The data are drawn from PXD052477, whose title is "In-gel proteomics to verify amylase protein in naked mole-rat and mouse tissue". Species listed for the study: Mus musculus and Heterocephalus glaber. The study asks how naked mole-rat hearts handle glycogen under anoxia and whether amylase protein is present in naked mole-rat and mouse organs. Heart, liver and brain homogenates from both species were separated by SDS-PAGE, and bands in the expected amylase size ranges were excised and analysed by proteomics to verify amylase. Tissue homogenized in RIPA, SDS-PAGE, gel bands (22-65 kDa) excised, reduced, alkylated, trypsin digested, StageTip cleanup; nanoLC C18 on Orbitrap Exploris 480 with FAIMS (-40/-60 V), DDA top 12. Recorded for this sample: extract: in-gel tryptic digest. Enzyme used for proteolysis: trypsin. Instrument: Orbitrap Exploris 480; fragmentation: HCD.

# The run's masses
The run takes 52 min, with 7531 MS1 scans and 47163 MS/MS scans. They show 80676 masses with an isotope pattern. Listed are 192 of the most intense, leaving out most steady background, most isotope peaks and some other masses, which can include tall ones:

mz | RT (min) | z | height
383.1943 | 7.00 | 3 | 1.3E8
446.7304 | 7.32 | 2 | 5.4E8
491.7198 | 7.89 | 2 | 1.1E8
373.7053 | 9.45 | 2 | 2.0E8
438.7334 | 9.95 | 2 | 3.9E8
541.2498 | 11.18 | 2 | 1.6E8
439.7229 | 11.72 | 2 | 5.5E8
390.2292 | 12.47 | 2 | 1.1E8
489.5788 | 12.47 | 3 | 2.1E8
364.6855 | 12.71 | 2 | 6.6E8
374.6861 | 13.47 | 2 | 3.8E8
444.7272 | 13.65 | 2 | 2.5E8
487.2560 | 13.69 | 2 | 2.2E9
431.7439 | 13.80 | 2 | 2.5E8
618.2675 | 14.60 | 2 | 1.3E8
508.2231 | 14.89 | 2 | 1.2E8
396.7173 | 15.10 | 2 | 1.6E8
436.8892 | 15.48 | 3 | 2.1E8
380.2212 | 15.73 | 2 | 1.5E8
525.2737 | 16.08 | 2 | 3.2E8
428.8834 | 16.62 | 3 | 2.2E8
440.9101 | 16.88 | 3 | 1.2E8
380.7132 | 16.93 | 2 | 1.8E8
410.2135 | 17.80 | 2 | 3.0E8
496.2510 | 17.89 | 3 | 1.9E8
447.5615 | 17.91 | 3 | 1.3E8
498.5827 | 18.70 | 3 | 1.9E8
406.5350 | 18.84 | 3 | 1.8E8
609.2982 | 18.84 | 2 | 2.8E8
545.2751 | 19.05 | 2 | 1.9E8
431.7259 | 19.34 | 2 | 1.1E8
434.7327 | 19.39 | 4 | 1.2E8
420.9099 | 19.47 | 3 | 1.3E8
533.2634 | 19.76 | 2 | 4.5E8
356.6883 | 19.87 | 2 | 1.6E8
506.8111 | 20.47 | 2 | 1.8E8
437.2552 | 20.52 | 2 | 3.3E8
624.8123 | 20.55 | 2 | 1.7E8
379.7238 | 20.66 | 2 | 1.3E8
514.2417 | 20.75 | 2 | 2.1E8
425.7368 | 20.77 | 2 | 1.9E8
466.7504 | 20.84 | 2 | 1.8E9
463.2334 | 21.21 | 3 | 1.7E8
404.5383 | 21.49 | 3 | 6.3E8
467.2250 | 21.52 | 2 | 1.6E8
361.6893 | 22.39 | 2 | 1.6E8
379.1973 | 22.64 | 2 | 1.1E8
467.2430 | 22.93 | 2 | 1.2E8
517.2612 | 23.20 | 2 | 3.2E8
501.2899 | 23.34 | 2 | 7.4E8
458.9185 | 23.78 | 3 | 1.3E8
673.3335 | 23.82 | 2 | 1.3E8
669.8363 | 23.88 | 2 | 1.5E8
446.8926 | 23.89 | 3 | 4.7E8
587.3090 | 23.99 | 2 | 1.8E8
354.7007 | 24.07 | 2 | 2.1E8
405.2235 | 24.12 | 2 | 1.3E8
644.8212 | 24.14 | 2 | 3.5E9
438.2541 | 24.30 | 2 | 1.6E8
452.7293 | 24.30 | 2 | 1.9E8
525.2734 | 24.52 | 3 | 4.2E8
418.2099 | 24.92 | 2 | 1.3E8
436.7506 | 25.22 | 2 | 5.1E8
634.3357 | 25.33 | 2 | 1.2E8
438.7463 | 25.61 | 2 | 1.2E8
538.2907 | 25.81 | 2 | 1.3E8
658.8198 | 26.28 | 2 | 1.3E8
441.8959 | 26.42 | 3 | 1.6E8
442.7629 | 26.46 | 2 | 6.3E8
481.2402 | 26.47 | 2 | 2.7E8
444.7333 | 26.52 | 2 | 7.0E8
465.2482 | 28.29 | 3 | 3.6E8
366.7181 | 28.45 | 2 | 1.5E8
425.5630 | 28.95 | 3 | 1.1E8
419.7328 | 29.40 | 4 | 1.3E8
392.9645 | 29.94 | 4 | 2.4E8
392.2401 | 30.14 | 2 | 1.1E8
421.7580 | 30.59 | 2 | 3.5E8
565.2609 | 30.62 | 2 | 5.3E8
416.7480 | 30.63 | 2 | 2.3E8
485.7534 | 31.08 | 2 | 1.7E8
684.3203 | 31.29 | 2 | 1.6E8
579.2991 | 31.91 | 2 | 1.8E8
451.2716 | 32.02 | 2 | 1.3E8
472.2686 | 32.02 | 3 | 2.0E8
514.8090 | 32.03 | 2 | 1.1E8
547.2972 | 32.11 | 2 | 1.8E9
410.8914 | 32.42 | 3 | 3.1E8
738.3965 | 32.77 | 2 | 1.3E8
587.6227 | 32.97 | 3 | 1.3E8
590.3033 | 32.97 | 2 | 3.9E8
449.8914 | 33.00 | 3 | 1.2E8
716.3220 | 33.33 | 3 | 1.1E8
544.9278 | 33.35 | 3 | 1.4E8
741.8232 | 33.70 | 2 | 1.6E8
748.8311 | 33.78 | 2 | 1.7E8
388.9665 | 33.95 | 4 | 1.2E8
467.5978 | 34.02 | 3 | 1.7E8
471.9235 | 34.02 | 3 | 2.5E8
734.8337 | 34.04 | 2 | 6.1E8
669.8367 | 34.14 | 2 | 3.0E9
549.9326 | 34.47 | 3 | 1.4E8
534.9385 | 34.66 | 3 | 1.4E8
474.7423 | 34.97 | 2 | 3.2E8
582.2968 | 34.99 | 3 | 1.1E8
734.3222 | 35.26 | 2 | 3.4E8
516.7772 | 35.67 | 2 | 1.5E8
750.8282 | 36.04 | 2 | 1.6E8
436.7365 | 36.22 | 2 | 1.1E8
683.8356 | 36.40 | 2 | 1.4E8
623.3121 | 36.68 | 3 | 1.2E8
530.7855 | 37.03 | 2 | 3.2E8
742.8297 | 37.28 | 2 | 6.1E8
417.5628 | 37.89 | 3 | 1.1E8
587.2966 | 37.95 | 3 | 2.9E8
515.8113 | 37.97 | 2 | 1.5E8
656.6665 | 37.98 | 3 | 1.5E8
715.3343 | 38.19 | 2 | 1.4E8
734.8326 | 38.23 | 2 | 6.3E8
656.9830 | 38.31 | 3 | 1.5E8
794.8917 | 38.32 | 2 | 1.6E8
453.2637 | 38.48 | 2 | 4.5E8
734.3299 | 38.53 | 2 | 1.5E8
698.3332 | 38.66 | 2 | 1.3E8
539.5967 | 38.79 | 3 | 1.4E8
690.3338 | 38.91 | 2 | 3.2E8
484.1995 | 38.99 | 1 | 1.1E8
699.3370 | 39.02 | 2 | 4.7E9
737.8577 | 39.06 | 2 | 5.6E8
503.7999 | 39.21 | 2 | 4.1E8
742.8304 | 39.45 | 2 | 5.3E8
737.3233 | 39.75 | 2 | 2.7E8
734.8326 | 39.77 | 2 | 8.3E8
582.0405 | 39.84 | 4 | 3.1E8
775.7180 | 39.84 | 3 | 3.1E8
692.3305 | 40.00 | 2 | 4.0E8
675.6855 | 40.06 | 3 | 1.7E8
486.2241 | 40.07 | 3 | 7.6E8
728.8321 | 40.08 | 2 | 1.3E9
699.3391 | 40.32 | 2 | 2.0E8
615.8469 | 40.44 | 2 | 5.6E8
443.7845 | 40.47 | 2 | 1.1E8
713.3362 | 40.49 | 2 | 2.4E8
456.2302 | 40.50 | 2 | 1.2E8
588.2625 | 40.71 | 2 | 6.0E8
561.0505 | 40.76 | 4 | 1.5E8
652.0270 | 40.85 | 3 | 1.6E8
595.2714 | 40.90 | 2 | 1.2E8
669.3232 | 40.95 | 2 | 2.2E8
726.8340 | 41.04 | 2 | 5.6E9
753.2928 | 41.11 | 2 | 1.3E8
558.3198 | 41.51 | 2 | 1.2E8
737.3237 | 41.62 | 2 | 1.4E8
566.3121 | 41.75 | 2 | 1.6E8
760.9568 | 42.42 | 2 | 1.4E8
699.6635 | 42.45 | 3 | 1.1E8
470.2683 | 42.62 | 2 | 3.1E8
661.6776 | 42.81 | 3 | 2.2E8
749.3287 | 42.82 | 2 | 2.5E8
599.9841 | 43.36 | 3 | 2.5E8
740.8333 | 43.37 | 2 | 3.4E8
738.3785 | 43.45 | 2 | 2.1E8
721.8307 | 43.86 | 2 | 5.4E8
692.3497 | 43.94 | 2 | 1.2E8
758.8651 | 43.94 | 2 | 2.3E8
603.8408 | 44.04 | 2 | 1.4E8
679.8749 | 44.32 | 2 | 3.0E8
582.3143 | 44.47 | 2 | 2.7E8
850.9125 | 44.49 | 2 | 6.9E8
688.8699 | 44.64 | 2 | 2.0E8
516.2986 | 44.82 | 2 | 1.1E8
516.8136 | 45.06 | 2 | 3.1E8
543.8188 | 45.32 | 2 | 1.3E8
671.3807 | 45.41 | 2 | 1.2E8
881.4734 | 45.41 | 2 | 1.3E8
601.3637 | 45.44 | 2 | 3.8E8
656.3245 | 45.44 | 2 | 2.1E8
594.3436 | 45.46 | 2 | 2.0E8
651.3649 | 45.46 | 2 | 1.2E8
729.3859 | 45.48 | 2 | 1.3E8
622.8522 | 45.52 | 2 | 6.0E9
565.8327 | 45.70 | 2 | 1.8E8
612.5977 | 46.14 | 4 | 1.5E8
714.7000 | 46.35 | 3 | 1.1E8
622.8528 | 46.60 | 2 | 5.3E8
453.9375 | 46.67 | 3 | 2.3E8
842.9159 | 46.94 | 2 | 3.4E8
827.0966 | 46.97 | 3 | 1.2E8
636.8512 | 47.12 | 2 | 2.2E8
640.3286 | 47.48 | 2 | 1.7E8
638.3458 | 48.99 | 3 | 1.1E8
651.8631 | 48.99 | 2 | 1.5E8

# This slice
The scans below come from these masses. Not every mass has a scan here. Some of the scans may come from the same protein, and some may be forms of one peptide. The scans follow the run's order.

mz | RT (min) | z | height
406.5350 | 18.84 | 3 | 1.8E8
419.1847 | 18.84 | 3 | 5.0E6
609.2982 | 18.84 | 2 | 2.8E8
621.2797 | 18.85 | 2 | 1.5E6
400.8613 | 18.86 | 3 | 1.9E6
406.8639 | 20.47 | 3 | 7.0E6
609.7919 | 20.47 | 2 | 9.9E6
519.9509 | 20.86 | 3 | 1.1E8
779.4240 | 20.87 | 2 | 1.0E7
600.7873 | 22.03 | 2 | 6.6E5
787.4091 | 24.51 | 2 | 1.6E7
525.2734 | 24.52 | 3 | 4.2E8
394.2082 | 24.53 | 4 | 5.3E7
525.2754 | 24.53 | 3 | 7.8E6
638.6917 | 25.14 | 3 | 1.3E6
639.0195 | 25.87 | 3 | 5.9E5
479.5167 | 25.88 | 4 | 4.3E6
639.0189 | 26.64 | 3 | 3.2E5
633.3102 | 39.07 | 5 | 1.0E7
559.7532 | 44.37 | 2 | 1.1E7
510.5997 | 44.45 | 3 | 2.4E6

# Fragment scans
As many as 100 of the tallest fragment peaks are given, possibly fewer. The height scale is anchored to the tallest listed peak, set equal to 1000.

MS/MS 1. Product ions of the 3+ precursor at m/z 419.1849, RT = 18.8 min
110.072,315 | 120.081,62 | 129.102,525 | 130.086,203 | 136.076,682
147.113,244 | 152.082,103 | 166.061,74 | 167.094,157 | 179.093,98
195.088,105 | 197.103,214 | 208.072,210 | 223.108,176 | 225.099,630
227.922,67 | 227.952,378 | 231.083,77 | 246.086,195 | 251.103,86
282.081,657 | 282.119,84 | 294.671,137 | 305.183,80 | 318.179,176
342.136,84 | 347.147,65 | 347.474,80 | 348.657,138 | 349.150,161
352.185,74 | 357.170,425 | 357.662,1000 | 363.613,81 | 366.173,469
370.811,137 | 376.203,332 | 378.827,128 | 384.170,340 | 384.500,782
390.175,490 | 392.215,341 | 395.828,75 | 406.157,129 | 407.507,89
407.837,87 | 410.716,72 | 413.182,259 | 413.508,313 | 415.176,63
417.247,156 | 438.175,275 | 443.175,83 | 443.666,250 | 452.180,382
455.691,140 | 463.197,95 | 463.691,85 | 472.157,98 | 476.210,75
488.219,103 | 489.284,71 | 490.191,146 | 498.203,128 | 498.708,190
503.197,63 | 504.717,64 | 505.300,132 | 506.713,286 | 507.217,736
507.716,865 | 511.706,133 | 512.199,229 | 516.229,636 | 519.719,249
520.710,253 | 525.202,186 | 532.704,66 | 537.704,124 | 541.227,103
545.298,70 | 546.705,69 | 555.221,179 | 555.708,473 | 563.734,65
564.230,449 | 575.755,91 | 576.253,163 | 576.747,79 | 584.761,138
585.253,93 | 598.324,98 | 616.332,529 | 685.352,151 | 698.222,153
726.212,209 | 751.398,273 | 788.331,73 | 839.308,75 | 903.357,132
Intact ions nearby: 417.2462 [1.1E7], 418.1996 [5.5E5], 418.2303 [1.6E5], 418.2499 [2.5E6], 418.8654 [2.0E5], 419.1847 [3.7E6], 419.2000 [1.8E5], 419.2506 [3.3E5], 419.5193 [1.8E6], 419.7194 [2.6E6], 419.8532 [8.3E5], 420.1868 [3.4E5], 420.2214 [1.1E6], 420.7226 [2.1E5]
Ions assigned:
147.113: y1
318.179: y3
417.247: y4
516.229: y9 2+
584.761: y10 2+
390.175: y10 3+
225.099: b2
282.119: b3
282.081: b5 2+
726.212: b6
363.613: b6 2+
839.308: b7
498.203: b9 2+
555.221: b10 2+
129.102: y1-H2O
130.086: y1-NH3
415.176: y7-NH3 2+
507.217: y9-H2O 2+
507.716: y9-NH3 2+
575.755: y10-H2O 2+
576.253: y10-NH3 2+
546.705: b10-NH3 2+
197.103: a2
698.222: a6
413.182: parent-H2O 3+
413.508: parent-NH3 3+
110.072: immonium H
136.076: immonium Y
Peptide: SHGQDYLVGNK + a calcium ion in place of two protons (+37.947 Da) (site open)
Confidence: fairly confident
Competing matches: nothing close

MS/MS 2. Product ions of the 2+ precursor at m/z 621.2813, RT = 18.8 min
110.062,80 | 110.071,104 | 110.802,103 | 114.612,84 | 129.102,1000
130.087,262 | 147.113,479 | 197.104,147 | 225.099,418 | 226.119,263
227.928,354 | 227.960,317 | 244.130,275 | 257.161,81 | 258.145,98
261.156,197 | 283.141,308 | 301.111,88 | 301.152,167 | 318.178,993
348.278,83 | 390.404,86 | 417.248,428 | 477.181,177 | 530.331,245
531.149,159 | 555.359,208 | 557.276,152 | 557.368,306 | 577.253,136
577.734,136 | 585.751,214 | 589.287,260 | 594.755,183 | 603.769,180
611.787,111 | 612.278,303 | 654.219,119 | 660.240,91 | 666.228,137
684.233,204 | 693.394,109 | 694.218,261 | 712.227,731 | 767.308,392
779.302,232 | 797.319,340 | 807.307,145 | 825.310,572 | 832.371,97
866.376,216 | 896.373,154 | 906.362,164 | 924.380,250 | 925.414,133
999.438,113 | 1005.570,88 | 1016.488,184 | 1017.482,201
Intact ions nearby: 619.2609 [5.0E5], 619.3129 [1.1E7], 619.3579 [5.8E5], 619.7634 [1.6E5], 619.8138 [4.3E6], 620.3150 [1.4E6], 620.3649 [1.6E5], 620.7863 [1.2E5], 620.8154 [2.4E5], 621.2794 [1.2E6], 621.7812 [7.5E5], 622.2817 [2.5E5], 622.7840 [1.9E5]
Against scan 1, the neutral mass is about 13.98 Da lighter. Shared peaks include that scan's b2, y1, y3 and y4. Shifted by that mass: that scan's b6 to 712.227, b7 to 825.310.
Ions assigned:
147.113: y1
261.156: y2
318.178: y3
417.248: y4
530.331: y5
693.394: y6
225.099: b2
712.227: b6
825.310: b7
924.380: b8
129.102: y1-H2O
130.087: y1-NH3
244.130: y2-NH3
301.152: y3-NH3
531.149: b5-H2O
694.218: b6-H2O
807.307: b7-H2O
906.362: b8-H2O
197.104: a2
684.233: a6
797.319: a7
612.278: parent-H2O 2+
110.071: immonium H
Peptide: SHGQDYLVGNK with an aluminium ion in place of three protons (+23.958 Da); the site is not settled
Confidence: fairly confident
Competing matches: nothing close

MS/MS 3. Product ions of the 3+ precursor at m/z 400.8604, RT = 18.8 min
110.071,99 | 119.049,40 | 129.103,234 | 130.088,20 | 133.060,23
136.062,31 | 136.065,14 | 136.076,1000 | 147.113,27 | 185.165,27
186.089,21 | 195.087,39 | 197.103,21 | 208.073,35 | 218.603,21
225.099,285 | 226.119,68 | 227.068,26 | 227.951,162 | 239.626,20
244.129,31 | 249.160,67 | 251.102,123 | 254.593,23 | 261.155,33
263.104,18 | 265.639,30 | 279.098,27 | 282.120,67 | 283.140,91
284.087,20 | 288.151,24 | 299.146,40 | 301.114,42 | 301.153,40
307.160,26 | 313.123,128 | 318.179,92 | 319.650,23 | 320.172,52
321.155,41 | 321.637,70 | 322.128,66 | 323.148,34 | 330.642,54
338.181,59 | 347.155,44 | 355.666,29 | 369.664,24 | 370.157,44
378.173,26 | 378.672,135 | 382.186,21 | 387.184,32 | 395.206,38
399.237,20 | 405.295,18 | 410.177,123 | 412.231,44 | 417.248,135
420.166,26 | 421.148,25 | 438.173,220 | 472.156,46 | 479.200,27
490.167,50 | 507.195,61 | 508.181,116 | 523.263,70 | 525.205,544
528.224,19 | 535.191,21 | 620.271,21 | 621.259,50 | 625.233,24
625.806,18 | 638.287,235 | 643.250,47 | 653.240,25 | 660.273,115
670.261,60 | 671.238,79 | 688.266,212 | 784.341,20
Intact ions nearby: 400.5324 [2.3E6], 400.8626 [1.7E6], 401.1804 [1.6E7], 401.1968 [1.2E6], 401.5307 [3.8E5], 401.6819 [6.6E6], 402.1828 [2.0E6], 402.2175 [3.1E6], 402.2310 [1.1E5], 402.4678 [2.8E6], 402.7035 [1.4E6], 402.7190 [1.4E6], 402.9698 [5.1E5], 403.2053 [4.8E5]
Ions assigned: -
Peptide: unknown

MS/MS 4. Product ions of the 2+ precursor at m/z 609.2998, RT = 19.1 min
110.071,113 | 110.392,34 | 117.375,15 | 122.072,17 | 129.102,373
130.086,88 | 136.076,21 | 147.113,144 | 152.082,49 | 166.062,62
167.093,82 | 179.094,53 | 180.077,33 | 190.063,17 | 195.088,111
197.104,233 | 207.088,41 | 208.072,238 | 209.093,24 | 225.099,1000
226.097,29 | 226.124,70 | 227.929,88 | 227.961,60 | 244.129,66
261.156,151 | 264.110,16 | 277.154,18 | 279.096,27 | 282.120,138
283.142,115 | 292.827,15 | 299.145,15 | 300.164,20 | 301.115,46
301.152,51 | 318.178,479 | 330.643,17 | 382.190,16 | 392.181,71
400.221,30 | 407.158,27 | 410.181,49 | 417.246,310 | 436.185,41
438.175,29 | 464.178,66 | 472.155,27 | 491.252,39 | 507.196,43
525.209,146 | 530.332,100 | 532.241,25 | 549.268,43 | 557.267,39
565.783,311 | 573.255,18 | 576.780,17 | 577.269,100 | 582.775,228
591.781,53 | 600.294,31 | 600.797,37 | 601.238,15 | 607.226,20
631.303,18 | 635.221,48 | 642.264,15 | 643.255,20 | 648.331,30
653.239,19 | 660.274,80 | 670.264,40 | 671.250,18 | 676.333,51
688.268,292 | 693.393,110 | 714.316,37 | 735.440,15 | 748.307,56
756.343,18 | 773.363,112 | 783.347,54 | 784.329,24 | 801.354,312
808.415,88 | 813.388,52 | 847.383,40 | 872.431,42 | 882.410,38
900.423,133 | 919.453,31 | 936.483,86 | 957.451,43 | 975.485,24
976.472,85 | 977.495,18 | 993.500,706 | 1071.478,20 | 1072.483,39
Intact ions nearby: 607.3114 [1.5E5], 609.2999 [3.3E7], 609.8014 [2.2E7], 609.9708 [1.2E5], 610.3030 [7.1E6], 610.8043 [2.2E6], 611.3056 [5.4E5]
Against scan 2, the neutral mass is about 23.96 Da lighter. Shared peaks include that scan's b2, y1, y2, y3, y4, y5 and y6. Moved by the same mass: scan 2's b6 to 688.268, b7 to 801.354, b8 to 900.423.
Ions assigned:
147.113: y1
261.156: y2
318.178: y3
417.246: y4
530.332: y5
693.393: y6
808.415: y7
936.483: y8
993.500: y9
565.783: y10 2+
225.099: b2
282.120: b3
410.181: b4
525.209: b5
688.268: b6
801.354: b7
900.423: b8
957.451: b9
1071.478: b10
129.102: y1-H2O
130.086: y1-NH3
244.129: y2-NH3
301.152: y3-NH3
400.221: y4-NH3
919.453: y8-NH3
975.485: y9-H2O
976.472: y9-NH3
557.267: y10-NH3 2+
207.088: b2-H2O
264.110: b3-H2O
507.196: b5-H2O
670.264: b6-H2O
671.250: b6-NH3
783.347: b7-H2O
784.329: b7-NH3
392.181: b7-H2O 2+
882.410: b8-H2O
197.104: a2
660.274: a6
773.363: a7
872.431: a8
600.294: parent-H2O 2+
167.093: int(HG-CO)
195.088: int(HG)
277.154: int(YL)
279.096: int(DY)
301.115: int(GQD)
407.158: int(QDY)
438.175: int(HGQD)
464.178: int(GQDY)
491.252: int(DYLV)
110.071: immonium H
136.076: immonium Y
600.797: parent-H2O 2+ M+1
Peptide: SHGQDYLVGNK
Confidence: confident
Competing matches: nothing close

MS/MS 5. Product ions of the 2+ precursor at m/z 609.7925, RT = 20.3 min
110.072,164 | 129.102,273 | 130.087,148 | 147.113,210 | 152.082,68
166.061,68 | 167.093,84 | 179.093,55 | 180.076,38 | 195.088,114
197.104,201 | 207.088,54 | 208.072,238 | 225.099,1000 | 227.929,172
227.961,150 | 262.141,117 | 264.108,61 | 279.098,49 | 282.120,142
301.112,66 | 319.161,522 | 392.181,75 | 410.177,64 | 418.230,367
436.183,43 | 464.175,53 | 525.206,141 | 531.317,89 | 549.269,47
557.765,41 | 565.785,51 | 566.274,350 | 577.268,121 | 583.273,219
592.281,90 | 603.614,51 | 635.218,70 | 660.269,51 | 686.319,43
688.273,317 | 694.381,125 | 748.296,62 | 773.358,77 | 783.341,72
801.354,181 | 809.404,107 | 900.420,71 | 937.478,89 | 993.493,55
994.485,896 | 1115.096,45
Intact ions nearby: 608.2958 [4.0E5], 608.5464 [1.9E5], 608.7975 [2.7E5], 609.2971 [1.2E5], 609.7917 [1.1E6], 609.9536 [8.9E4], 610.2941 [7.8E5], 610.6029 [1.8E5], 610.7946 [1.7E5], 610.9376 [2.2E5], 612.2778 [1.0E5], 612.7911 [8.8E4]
Against scan 4, the neutral mass is about 0.99 Da heavier. The peaks in common include scan 4's b2, b3, b4, b5, b6, b7, b8 and y1. Moved by the same mass: that scan's y2 to 262.141, y3 to 319.161, y4 to 418.230, y5 to 531.317, y6 to 694.381.
Ions assigned:
147.113: y1
262.141: y2
319.161: y3
418.230: y4
531.317: y5
694.381: y6
809.404: y7
994.485: y9
566.274: y10 2+
225.099: b2
282.120: b3
410.177: b4
525.206: b5
688.273: b6
801.354: b7
900.420: b8
129.102: y1-H2O
130.087: y1-NH3
557.765: y10-NH3 2+
207.088: b2-H2O
264.108: b3-H2O
783.341: b7-H2O
197.104: a2
773.358: a7
167.093: int(HG-CO)
195.088: int(HG)
279.098: int(DY)
301.112: int(GQD)
392.181: int(DYL)
464.175: int(GQDY)
110.072: immonium H
Peptide: SHGQDYLVGN(deam)K
Confidence: confident
Competing matches: nothing close

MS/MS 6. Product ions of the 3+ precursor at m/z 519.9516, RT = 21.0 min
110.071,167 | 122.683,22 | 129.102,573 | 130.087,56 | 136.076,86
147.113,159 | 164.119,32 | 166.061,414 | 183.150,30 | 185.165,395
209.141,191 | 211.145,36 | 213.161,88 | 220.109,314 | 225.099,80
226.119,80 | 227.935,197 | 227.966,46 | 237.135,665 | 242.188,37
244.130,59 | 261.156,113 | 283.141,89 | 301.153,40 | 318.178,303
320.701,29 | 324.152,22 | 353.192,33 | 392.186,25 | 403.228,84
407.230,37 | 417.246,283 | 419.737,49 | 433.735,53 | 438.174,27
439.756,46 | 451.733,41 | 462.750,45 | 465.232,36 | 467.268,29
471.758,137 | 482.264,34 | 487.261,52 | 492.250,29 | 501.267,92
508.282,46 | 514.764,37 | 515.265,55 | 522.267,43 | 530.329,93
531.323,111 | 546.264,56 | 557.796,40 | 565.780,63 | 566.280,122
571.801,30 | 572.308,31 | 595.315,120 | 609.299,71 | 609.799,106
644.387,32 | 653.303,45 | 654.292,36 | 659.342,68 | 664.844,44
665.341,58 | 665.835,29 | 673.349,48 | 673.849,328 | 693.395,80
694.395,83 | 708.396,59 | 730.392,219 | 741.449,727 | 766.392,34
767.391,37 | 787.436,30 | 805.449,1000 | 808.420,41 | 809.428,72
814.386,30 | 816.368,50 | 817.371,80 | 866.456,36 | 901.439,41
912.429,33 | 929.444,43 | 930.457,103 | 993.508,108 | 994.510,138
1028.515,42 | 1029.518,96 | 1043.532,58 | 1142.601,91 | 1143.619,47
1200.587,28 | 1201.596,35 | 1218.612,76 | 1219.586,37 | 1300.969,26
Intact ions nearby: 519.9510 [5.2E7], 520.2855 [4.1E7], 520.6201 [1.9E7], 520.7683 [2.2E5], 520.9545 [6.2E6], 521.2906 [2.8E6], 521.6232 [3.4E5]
Against scan 4, this peptide measures about 340.25 Da heavier. Shared peaks include scan 4's y2, y3, y4, y5, y6, y7, y9 and y10 2+. Moved by the same mass: scan 4's b6 to 1028.515 (b9 here).
Ions assigned:
147.113: y1
261.156: y2
318.178: y3
417.246: y4
530.329: y5
693.395: y6
808.420: y7
993.508: y9
565.780: y10 2+
609.299: y11 2+
673.349: y12 2+
213.161: b2
1028.515: b9
514.764: b9 2+
129.102: y1-H2O
130.087: y1-NH3
244.130: y2-NH3
301.153: y3-NH3
185.165: a2
353.192: int(KSH)
438.174: int(HGQD)
110.071: immonium H
136.076: immonium Y
609.799: y11 2+ M+1
Peptide: VLKSHGQDYLVGNK
Confidence: confident
Competing matches: nothing close

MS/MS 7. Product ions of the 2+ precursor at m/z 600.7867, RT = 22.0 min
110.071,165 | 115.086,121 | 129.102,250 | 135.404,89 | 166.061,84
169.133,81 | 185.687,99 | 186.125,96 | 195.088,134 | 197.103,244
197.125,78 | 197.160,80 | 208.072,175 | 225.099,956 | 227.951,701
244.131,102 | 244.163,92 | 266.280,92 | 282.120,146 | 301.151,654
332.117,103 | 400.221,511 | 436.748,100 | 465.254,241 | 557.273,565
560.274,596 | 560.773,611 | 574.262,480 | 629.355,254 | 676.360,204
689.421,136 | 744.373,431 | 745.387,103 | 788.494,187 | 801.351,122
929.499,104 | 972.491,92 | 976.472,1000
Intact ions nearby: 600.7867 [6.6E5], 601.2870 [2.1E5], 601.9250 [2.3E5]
Compared with scan 4, this peptide measures about 17.03 Da lighter. The peaks in common include scan 4's b2, b3 and b7. Moved by the same mass: scan 4's y2 to 244.131, y3 to 301.151, y4 to 400.221, y6 to 676.360, y9 to 976.472.
Ions assigned:
244.131: y2
301.151: y3
400.221: y4
676.360: y6
976.472: y9
557.273: y10 2+
225.099: b2
282.120: b3
801.351: b7
129.102: y1-H2O
197.103: a2
195.088: int(HG)
110.071: immonium H
Peptide: SHGQDYLVGN(-nh3)K
Confidence: leaning
Competing matches: nothing close

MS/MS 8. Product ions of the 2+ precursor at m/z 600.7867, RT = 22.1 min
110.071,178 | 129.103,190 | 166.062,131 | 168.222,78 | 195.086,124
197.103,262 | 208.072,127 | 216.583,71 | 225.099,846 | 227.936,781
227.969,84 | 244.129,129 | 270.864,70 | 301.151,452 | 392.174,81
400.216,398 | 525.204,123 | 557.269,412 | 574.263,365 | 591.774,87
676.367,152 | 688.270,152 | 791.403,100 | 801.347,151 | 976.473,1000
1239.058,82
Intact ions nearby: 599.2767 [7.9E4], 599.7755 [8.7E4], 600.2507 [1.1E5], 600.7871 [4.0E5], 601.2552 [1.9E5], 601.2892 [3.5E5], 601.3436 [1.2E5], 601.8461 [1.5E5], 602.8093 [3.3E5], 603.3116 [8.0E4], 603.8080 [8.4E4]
Relative to scan 4, the neutral mass is about 17.03 Da lighter. Shared peaks include that scan's b2, b5, b6 and b7. Shifted by that mass: scan 4's y2 to 244.129, y3 to 301.151, y4 to 400.216, y6 to 676.367, y7 to 791.403.
Ions assigned:
244.129: y2
301.151: y3
400.216: y4
676.367: y6
791.403: y7
976.473: y9
557.269: y10 2+
225.099: b2
525.204: b5
688.270: b6
801.347: b7
129.103: y1-H2O
197.103: a2
591.774: parent-H2O 2+
195.086: int(HG)
110.071: immonium H
Peptide: SHGQDYLVGN(-nh3)K
Confidence: leaning
Competing matches: nothing close

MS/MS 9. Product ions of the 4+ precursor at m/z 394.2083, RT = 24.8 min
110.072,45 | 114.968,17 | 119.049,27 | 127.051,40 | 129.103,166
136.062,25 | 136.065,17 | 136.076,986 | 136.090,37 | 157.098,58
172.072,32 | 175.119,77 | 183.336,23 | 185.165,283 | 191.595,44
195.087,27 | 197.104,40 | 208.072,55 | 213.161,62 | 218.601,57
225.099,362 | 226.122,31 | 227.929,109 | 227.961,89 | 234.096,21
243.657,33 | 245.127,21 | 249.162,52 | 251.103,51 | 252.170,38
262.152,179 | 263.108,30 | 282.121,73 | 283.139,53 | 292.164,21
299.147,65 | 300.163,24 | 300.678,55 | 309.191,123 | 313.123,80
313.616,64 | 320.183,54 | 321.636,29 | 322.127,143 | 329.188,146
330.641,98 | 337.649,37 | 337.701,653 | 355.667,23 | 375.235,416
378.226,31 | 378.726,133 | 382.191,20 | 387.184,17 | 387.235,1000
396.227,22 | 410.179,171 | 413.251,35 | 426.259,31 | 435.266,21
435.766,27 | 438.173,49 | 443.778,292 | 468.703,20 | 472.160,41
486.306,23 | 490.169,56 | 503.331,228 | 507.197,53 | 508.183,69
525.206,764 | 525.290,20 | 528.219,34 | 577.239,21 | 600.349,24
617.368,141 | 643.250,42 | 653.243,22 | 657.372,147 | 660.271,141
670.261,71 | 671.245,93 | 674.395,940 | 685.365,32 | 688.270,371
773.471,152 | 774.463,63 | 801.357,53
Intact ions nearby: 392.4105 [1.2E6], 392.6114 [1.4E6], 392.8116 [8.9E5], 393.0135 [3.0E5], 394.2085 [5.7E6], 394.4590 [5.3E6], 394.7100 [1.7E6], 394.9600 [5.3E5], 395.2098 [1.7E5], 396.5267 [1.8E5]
Against scan 4, this peptide measures about 356.22 Da heavier. The peaks in common include scan 4's b2, b3, b4, b5, b6 and b7. Moved by the same mass: that scan's y1 to 503.331 (y4 here), y2 to 617.368 (y5 here), y3 to 674.395 (y6 here), y4 to 773.471 (y7 here).
Ions assigned:
175.119: y1
262.152: y2
375.235: y3
503.331: y4
252.170: y4 2+
617.368: y5
309.191: y5 2+
674.395: y6
337.701: y6 2+
773.471: y7
387.235: y7 2+
443.778: y8 2+
225.099: b2
282.121: b3
410.179: b4
525.206: b5
263.108: b5 2+
688.270: b6
801.357: b7
245.127: y2-NH3
486.306: y4-NH3
243.657: y4-NH3 2+
600.349: y5-NH3
300.678: y5-NH3 2+
657.372: y6-NH3
329.188: y6-NH3 2+
378.726: y7-NH3 2+
435.266: y8-NH3 2+
507.197: b5-H2O
508.183: b5-NH3
670.261: b6-H2O
671.245: b6-NH3
197.104: a2
660.271: a6
129.103: int(VG-CO)
157.098: int(VG)
172.072: int(GN)
185.165: int(LV-CO)
195.087: int(HG)
213.161: int(LV)
413.251: int(GNKL)
438.173: int(HGQD)
110.072: immonium H
136.076: immonium Y
Peptide: SHGQDYLVGNKLSR
Confidence: confident
Competing matches: nothing close

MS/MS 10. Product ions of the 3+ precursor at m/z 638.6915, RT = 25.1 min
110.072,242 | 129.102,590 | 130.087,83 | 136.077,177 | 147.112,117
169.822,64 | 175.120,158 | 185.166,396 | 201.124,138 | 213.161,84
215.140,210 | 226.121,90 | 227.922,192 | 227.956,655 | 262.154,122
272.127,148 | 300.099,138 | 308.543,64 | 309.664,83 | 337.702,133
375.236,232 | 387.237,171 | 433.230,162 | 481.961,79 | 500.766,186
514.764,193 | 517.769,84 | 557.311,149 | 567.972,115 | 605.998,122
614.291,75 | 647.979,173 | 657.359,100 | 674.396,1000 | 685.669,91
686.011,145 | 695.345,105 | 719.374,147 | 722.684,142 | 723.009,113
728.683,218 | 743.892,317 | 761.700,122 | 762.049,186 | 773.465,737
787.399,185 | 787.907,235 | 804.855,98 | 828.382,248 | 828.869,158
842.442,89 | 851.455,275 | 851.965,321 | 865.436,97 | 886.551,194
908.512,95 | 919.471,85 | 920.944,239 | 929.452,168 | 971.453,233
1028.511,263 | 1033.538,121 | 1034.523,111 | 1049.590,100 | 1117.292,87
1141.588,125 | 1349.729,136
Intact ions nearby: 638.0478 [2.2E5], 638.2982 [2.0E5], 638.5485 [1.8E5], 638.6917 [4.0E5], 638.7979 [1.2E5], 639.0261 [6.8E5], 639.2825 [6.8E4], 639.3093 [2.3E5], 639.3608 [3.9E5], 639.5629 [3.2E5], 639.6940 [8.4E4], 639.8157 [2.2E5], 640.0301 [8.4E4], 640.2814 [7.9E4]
Compared with scan 9, the neutral mass is about 340.25 Da heavier. Recurring here: that scan's y1, y2, y3, y6, y6 2+, y7 and y7 2+. Moved by the same mass, divided by the ion's charge: scan 9's b5 2+ to 433.230 (b8 2+ here), b6 to 1028.511 (b9 here), b7 to 1141.588 (b10 here).
Ions assigned:
175.120: y1
262.154: y2
375.236: y3
674.396: y6
337.702: y6 2+
773.465: y7
387.237: y7 2+
886.551: y8
1349.729: y12
743.892: y13 2+
787.399: y14 2+
851.455: y15 2+
567.972: y15 3+
213.161: b2
433.230: b8 2+
1028.511: b9
514.764: b9 2+
1141.588: b10
657.359: y6-NH3
842.442: y15-H2O 2+
185.166: a2
201.124: int(LS)
110.072: immonium H
136.077: immonium Y
787.907: y14 2+ M+1
Peptide: VLKSHGQDYLVGNKLSR
Confidence: confident
Competing matches: nothing close

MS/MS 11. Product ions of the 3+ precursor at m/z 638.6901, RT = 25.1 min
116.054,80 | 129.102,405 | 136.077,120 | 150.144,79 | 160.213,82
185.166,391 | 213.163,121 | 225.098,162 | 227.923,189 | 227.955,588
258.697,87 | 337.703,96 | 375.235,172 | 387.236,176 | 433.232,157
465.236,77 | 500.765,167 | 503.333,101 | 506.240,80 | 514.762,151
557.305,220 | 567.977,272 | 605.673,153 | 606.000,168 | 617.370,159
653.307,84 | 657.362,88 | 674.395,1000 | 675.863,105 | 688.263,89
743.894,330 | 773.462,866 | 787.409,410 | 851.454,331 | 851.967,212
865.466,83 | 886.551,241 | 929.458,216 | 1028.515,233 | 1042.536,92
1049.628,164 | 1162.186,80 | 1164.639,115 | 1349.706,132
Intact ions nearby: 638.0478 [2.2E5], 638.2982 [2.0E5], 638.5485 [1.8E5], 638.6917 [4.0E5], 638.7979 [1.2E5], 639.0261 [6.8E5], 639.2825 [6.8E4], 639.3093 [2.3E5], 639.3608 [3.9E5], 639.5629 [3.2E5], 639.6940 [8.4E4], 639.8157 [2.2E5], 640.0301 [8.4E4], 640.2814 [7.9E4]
Same precursor as scan 10 and at about the same time. Recurring here: that scan's y7, y7 2+, y8, y12, y13 2+, y14 2+, y15 2+ and y15 3+.
Ions assigned:
375.235: y3
503.333: y4
617.370: y5
674.395: y6
337.703: y6 2+
773.462: y7
387.236: y7 2+
886.551: y8
1049.628: y9
1164.639: y10
1349.706: y12
743.894: y13 2+
787.409: y14 2+
851.454: y15 2+
567.977: y15 3+
213.163: b2
865.466: b8
433.232: b8 2+
1028.515: b9
514.762: b9 2+
657.362: y6-NH3
506.240: b9-NH3 2+
185.166: a2
225.098: int(SH)
136.077: immonium Y
Peptide: VLKSHGQDYLVGNKLSR
Confidence: confident
Competing matches: nothing close

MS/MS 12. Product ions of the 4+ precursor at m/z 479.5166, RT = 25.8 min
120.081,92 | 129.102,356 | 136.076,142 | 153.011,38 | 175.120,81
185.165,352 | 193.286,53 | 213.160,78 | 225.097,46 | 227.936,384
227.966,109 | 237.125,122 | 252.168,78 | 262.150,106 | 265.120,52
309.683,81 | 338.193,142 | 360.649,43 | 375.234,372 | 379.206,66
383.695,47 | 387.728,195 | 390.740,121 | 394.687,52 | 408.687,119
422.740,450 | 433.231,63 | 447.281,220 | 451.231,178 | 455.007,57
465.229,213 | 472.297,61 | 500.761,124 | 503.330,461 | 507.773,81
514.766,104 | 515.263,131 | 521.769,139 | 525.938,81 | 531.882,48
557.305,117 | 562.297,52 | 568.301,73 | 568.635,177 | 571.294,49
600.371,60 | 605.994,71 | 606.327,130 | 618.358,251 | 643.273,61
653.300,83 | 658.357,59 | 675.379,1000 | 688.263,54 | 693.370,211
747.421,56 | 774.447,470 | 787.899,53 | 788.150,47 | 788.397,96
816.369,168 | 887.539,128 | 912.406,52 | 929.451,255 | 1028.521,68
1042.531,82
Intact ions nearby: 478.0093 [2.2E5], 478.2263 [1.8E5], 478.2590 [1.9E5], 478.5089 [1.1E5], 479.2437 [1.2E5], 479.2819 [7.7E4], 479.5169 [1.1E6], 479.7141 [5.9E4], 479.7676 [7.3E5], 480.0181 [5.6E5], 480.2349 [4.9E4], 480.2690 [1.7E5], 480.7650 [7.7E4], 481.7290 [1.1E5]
Compared with scan 10, this peptide measures about 0.98 Da heavier. Shared peaks include that scan's b2, b8 2+, b9, b9 2+, y1, y2 and y3. Shifted by that mass, divided by the ion's charge: scan 10's y6 to 675.379, y6 2+ to 338.193, y7 to 774.447, y7 2+ to 387.728, y8 to 887.539.
Ions assigned:
175.120: y1
262.150: y2
375.234: y3
503.330: y4
252.168: y4 2+
618.358: y5
309.683: y5 2+
675.379: y6
338.193: y6 2+
774.447: y7
387.728: y7 2+
887.539: y8
787.899: y14 2+
568.301: y15 3+
605.994: y16 3+
213.160: b2
433.231: b8 2+
1028.521: b9
514.766: b9 2+
658.357: y6-NH3
562.297: b10-H2O 2+
185.165: a2
225.097: int(SH)
136.076: immonium Y
515.263: b9 2+ M+1
606.327: y16 3+ M+1
788.397: y14 2+ M+1
Peptide: VLKSHGQDYLVGN(deam)KLSR
Confidence: confident
Competing matches: nothing close

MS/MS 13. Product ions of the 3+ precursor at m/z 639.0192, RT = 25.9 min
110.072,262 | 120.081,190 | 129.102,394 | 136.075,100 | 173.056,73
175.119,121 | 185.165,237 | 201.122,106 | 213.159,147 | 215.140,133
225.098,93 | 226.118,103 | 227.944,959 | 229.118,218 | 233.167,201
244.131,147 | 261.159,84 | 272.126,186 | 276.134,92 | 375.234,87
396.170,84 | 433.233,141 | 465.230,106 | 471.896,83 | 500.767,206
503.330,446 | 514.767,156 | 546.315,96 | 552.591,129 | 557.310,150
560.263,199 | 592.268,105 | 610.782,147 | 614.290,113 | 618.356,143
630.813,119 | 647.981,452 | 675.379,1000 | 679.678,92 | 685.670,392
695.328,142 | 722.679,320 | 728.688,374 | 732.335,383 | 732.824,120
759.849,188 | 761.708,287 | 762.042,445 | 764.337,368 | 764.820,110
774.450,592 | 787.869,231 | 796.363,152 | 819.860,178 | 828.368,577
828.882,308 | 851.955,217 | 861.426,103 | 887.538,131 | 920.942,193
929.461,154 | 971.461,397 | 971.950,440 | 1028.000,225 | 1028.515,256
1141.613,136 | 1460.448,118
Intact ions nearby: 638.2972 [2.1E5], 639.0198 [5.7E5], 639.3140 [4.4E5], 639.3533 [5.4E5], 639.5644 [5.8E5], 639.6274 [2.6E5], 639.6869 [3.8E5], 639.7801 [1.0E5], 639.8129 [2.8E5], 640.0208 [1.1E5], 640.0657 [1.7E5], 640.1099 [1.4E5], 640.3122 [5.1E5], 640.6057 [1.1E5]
Same neutral mass as scan 12, at another charge and at about the same time. Recurring here: that scan's b9 2+, y1, y3, y4, y5, y6, y7 and y8.
Ions assigned:
175.119: y1
375.234: y3
503.330: y4
618.356: y5
675.379: y6
774.450: y7
887.538: y8
851.955: y15 2+
213.159: b2
433.233: b8 2+
1028.515: b9
514.767: b9 2+
1141.613: b10
185.165: a2
272.126: int(VGN(deam))
110.072: immonium H
136.075: immonium Y
Peptide: VLKSHGQDYLVGN(deam)KLSR
Confidence: confident
Competing matches: nothing close

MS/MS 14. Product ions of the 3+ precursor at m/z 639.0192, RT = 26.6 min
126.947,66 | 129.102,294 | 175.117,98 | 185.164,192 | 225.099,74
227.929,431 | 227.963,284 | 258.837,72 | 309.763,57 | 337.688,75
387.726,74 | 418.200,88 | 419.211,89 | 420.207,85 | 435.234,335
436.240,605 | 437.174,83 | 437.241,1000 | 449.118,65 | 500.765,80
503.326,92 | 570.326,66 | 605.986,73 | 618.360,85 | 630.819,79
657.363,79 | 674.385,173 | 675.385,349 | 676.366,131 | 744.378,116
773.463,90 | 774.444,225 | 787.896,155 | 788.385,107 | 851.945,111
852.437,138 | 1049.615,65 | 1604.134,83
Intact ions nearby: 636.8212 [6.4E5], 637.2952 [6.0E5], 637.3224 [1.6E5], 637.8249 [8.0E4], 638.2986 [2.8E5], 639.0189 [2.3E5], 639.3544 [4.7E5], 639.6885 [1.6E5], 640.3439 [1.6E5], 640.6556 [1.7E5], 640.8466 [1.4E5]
Same precursor as scan 13. Recurring here: that scan's y1, y4, y5, y6, y7 and y15 2+.
Ions assigned:
175.117: y1
503.326: y4
618.360: y5
675.385: y6
774.444: y7
387.726: y7 2+
744.378: y13 2+
787.896: y14 2+
851.945: y15 2+
657.363: y6-H2O
185.164: a2
Peptide: VLKSHGQDYLVGN(deam)KLSR
Confidence: fairly confident
Competing matches: VLKSHGQ(deam)DYLVGNKLSR - doubtful

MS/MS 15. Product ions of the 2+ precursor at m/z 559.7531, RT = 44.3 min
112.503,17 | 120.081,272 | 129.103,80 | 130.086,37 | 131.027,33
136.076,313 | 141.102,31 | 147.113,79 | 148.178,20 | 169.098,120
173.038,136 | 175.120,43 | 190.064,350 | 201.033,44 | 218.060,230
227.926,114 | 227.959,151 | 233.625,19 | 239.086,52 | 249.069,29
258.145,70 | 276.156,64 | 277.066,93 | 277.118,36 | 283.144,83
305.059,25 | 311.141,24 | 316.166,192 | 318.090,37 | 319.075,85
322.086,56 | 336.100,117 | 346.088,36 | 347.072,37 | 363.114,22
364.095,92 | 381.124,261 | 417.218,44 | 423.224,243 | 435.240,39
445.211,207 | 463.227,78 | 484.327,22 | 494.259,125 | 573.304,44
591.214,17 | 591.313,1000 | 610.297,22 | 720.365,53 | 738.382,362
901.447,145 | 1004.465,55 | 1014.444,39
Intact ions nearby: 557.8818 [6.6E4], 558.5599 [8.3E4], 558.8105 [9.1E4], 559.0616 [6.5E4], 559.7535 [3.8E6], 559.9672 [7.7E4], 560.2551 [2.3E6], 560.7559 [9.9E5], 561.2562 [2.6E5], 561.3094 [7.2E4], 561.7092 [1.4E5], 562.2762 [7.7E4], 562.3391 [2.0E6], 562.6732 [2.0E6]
Ions assigned:
147.113: y1
276.156: y2
423.224: y3
494.259: y4
591.313: y5
738.382: y6
901.447: y7
1004.465: y8
218.060: b2
381.124: b3
129.103: y1-H2O
130.086: y1-NH3
258.145: y2-H2O
573.304: y5-H2O
720.365: y6-H2O
201.033: b2-NH3
363.114: b3-H2O
364.095: b3-NH3
190.064: a2
141.102: int(PA-CO)
169.098: int(PA)
277.118: int(FE)
283.144: int(YF-CO)
311.141: int(YF)
316.166: int(FPA)
445.211: int(PAFE)
120.081: immonium F
136.076: immonium Y
Peptide: NCYFPAFEK
Confidence: confident
Competing matches: nothing close

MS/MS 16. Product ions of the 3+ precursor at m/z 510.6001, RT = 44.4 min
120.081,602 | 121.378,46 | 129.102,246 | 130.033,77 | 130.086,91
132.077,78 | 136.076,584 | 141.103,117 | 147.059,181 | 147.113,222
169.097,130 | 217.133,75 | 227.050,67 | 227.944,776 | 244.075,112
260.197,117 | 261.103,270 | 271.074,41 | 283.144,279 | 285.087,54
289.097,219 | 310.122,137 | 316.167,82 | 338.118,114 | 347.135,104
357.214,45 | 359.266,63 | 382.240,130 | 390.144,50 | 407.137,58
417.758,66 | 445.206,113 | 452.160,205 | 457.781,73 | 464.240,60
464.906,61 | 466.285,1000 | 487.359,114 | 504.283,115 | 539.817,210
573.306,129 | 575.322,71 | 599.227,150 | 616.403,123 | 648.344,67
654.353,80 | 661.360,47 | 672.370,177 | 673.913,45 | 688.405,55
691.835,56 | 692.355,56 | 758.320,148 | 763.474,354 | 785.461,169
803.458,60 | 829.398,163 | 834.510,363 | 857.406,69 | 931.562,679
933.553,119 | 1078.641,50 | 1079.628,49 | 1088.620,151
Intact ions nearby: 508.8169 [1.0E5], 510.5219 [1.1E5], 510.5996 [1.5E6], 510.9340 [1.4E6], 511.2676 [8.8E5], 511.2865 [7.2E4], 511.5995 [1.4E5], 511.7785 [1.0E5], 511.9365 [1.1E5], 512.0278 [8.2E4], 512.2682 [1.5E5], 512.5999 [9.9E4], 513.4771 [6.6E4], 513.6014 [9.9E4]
Ions assigned:
147.113: y1
260.197: y2
359.266: y3
487.359: y4
616.403: y5
763.474: y6
382.240: y6 2+
834.510: y7
417.758: y7 2+
931.562: y8
466.285: y8 2+
1078.641: y9
539.817: y9 2+
289.097: b2
452.160: b3
599.227: b4
129.102: y1-H2O
130.086: y1-NH3
261.103: a2
141.103: int(PA-CO)
169.097: int(PA)
310.122: int(C(pam)Y-CO)
316.167: int(FPA)
338.118: int(C(pam)Y)
357.214: int(EKV)
445.206: int(PAFE)
504.283: int(FEKV)
573.306: int(PAFEK)
672.370: int(PAFEKV)
120.081: immonium F
136.076: immonium Y
Peptide: NC(pam)YFPAFEKVLK
Confidence: leaning
Competing matches: nothing close

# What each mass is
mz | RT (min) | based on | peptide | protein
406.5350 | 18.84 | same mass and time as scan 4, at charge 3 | SHGQDYLVGNK | Glutathione S-transferase (G5BC72)
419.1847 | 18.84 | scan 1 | SHGQDYLVGNK and a calcium ion in place of two protons (+37.947 Da), position not fixed by the fragments | Glutathione S-transferase (G5BC72)
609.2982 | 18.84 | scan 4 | SHGQDYLVGNK | Glutathione S-transferase (G5BC72)
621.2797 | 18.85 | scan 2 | SHGQDYLVGNK + an aluminium ion in place of three protons (+23.958 Da) (site open) | Glutathione S-transferase (G5BC72)
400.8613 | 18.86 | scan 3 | unknown | -
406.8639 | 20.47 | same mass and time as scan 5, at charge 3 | SHGQDYLVGN(deam)K | Glutathione S-transferase (G5BC72)
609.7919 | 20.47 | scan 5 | SHGQDYLVGN(deam)K | Glutathione S-transferase (G5BC72)
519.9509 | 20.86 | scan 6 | VLKSHGQDYLVGNK | Glutathione S-transferase (G5BC72)
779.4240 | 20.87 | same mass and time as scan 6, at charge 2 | VLKSHGQDYLVGNK | Glutathione S-transferase (G5BC72)
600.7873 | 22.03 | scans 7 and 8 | SHGQDYLVGN(-nh3)K (uncertain) | Glutathione S-transferase (G5BC72), if the peptide is right
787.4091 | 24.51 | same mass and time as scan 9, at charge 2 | SHGQDYLVGNKLSR | Glutathione S-transferase (G5BC72)
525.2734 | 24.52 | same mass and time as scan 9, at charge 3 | SHGQDYLVGNKLSR | Glutathione S-transferase (G5BC72)
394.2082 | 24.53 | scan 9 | SHGQDYLVGNKLSR | Glutathione S-transferase (G5BC72)
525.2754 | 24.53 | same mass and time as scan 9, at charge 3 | SHGQDYLVGNKLSR | Glutathione S-transferase (G5BC72)
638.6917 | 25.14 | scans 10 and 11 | VLKSHGQDYLVGNKLSR | Glutathione S-transferase (G5BC72)
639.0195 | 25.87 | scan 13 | VLKSHGQDYLVGN(deam)KLSR | Glutathione S-transferase (G5BC72)
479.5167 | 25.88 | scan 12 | VLKSHGQDYLVGN(deam)KLSR | Glutathione S-transferase (G5BC72)
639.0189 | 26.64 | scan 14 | VLKSHGQDYLVGN(deam)KLSR (site uncertain) | Glutathione S-transferase (G5BC72)
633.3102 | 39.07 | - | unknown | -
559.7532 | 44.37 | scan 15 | NCYFPAFEK | Glutathione S-transferase (G5BC72)
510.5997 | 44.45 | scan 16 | NC(pam)YFPAFEKVLK (uncertain) | Glutathione S-transferase (G5BC72), if the peptide is right

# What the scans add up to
- Scans 1, 2, 4, 5, 6, 9, 10, 11, 12, 13, 14 and 15: 5 peptides of Glutathione S-transferase (LOC101714852, G5BC72, Heterocephalus glaber). These scans cover residues 130-155 of its 222 residues. Scans 7, 8 and 16 may belong here too.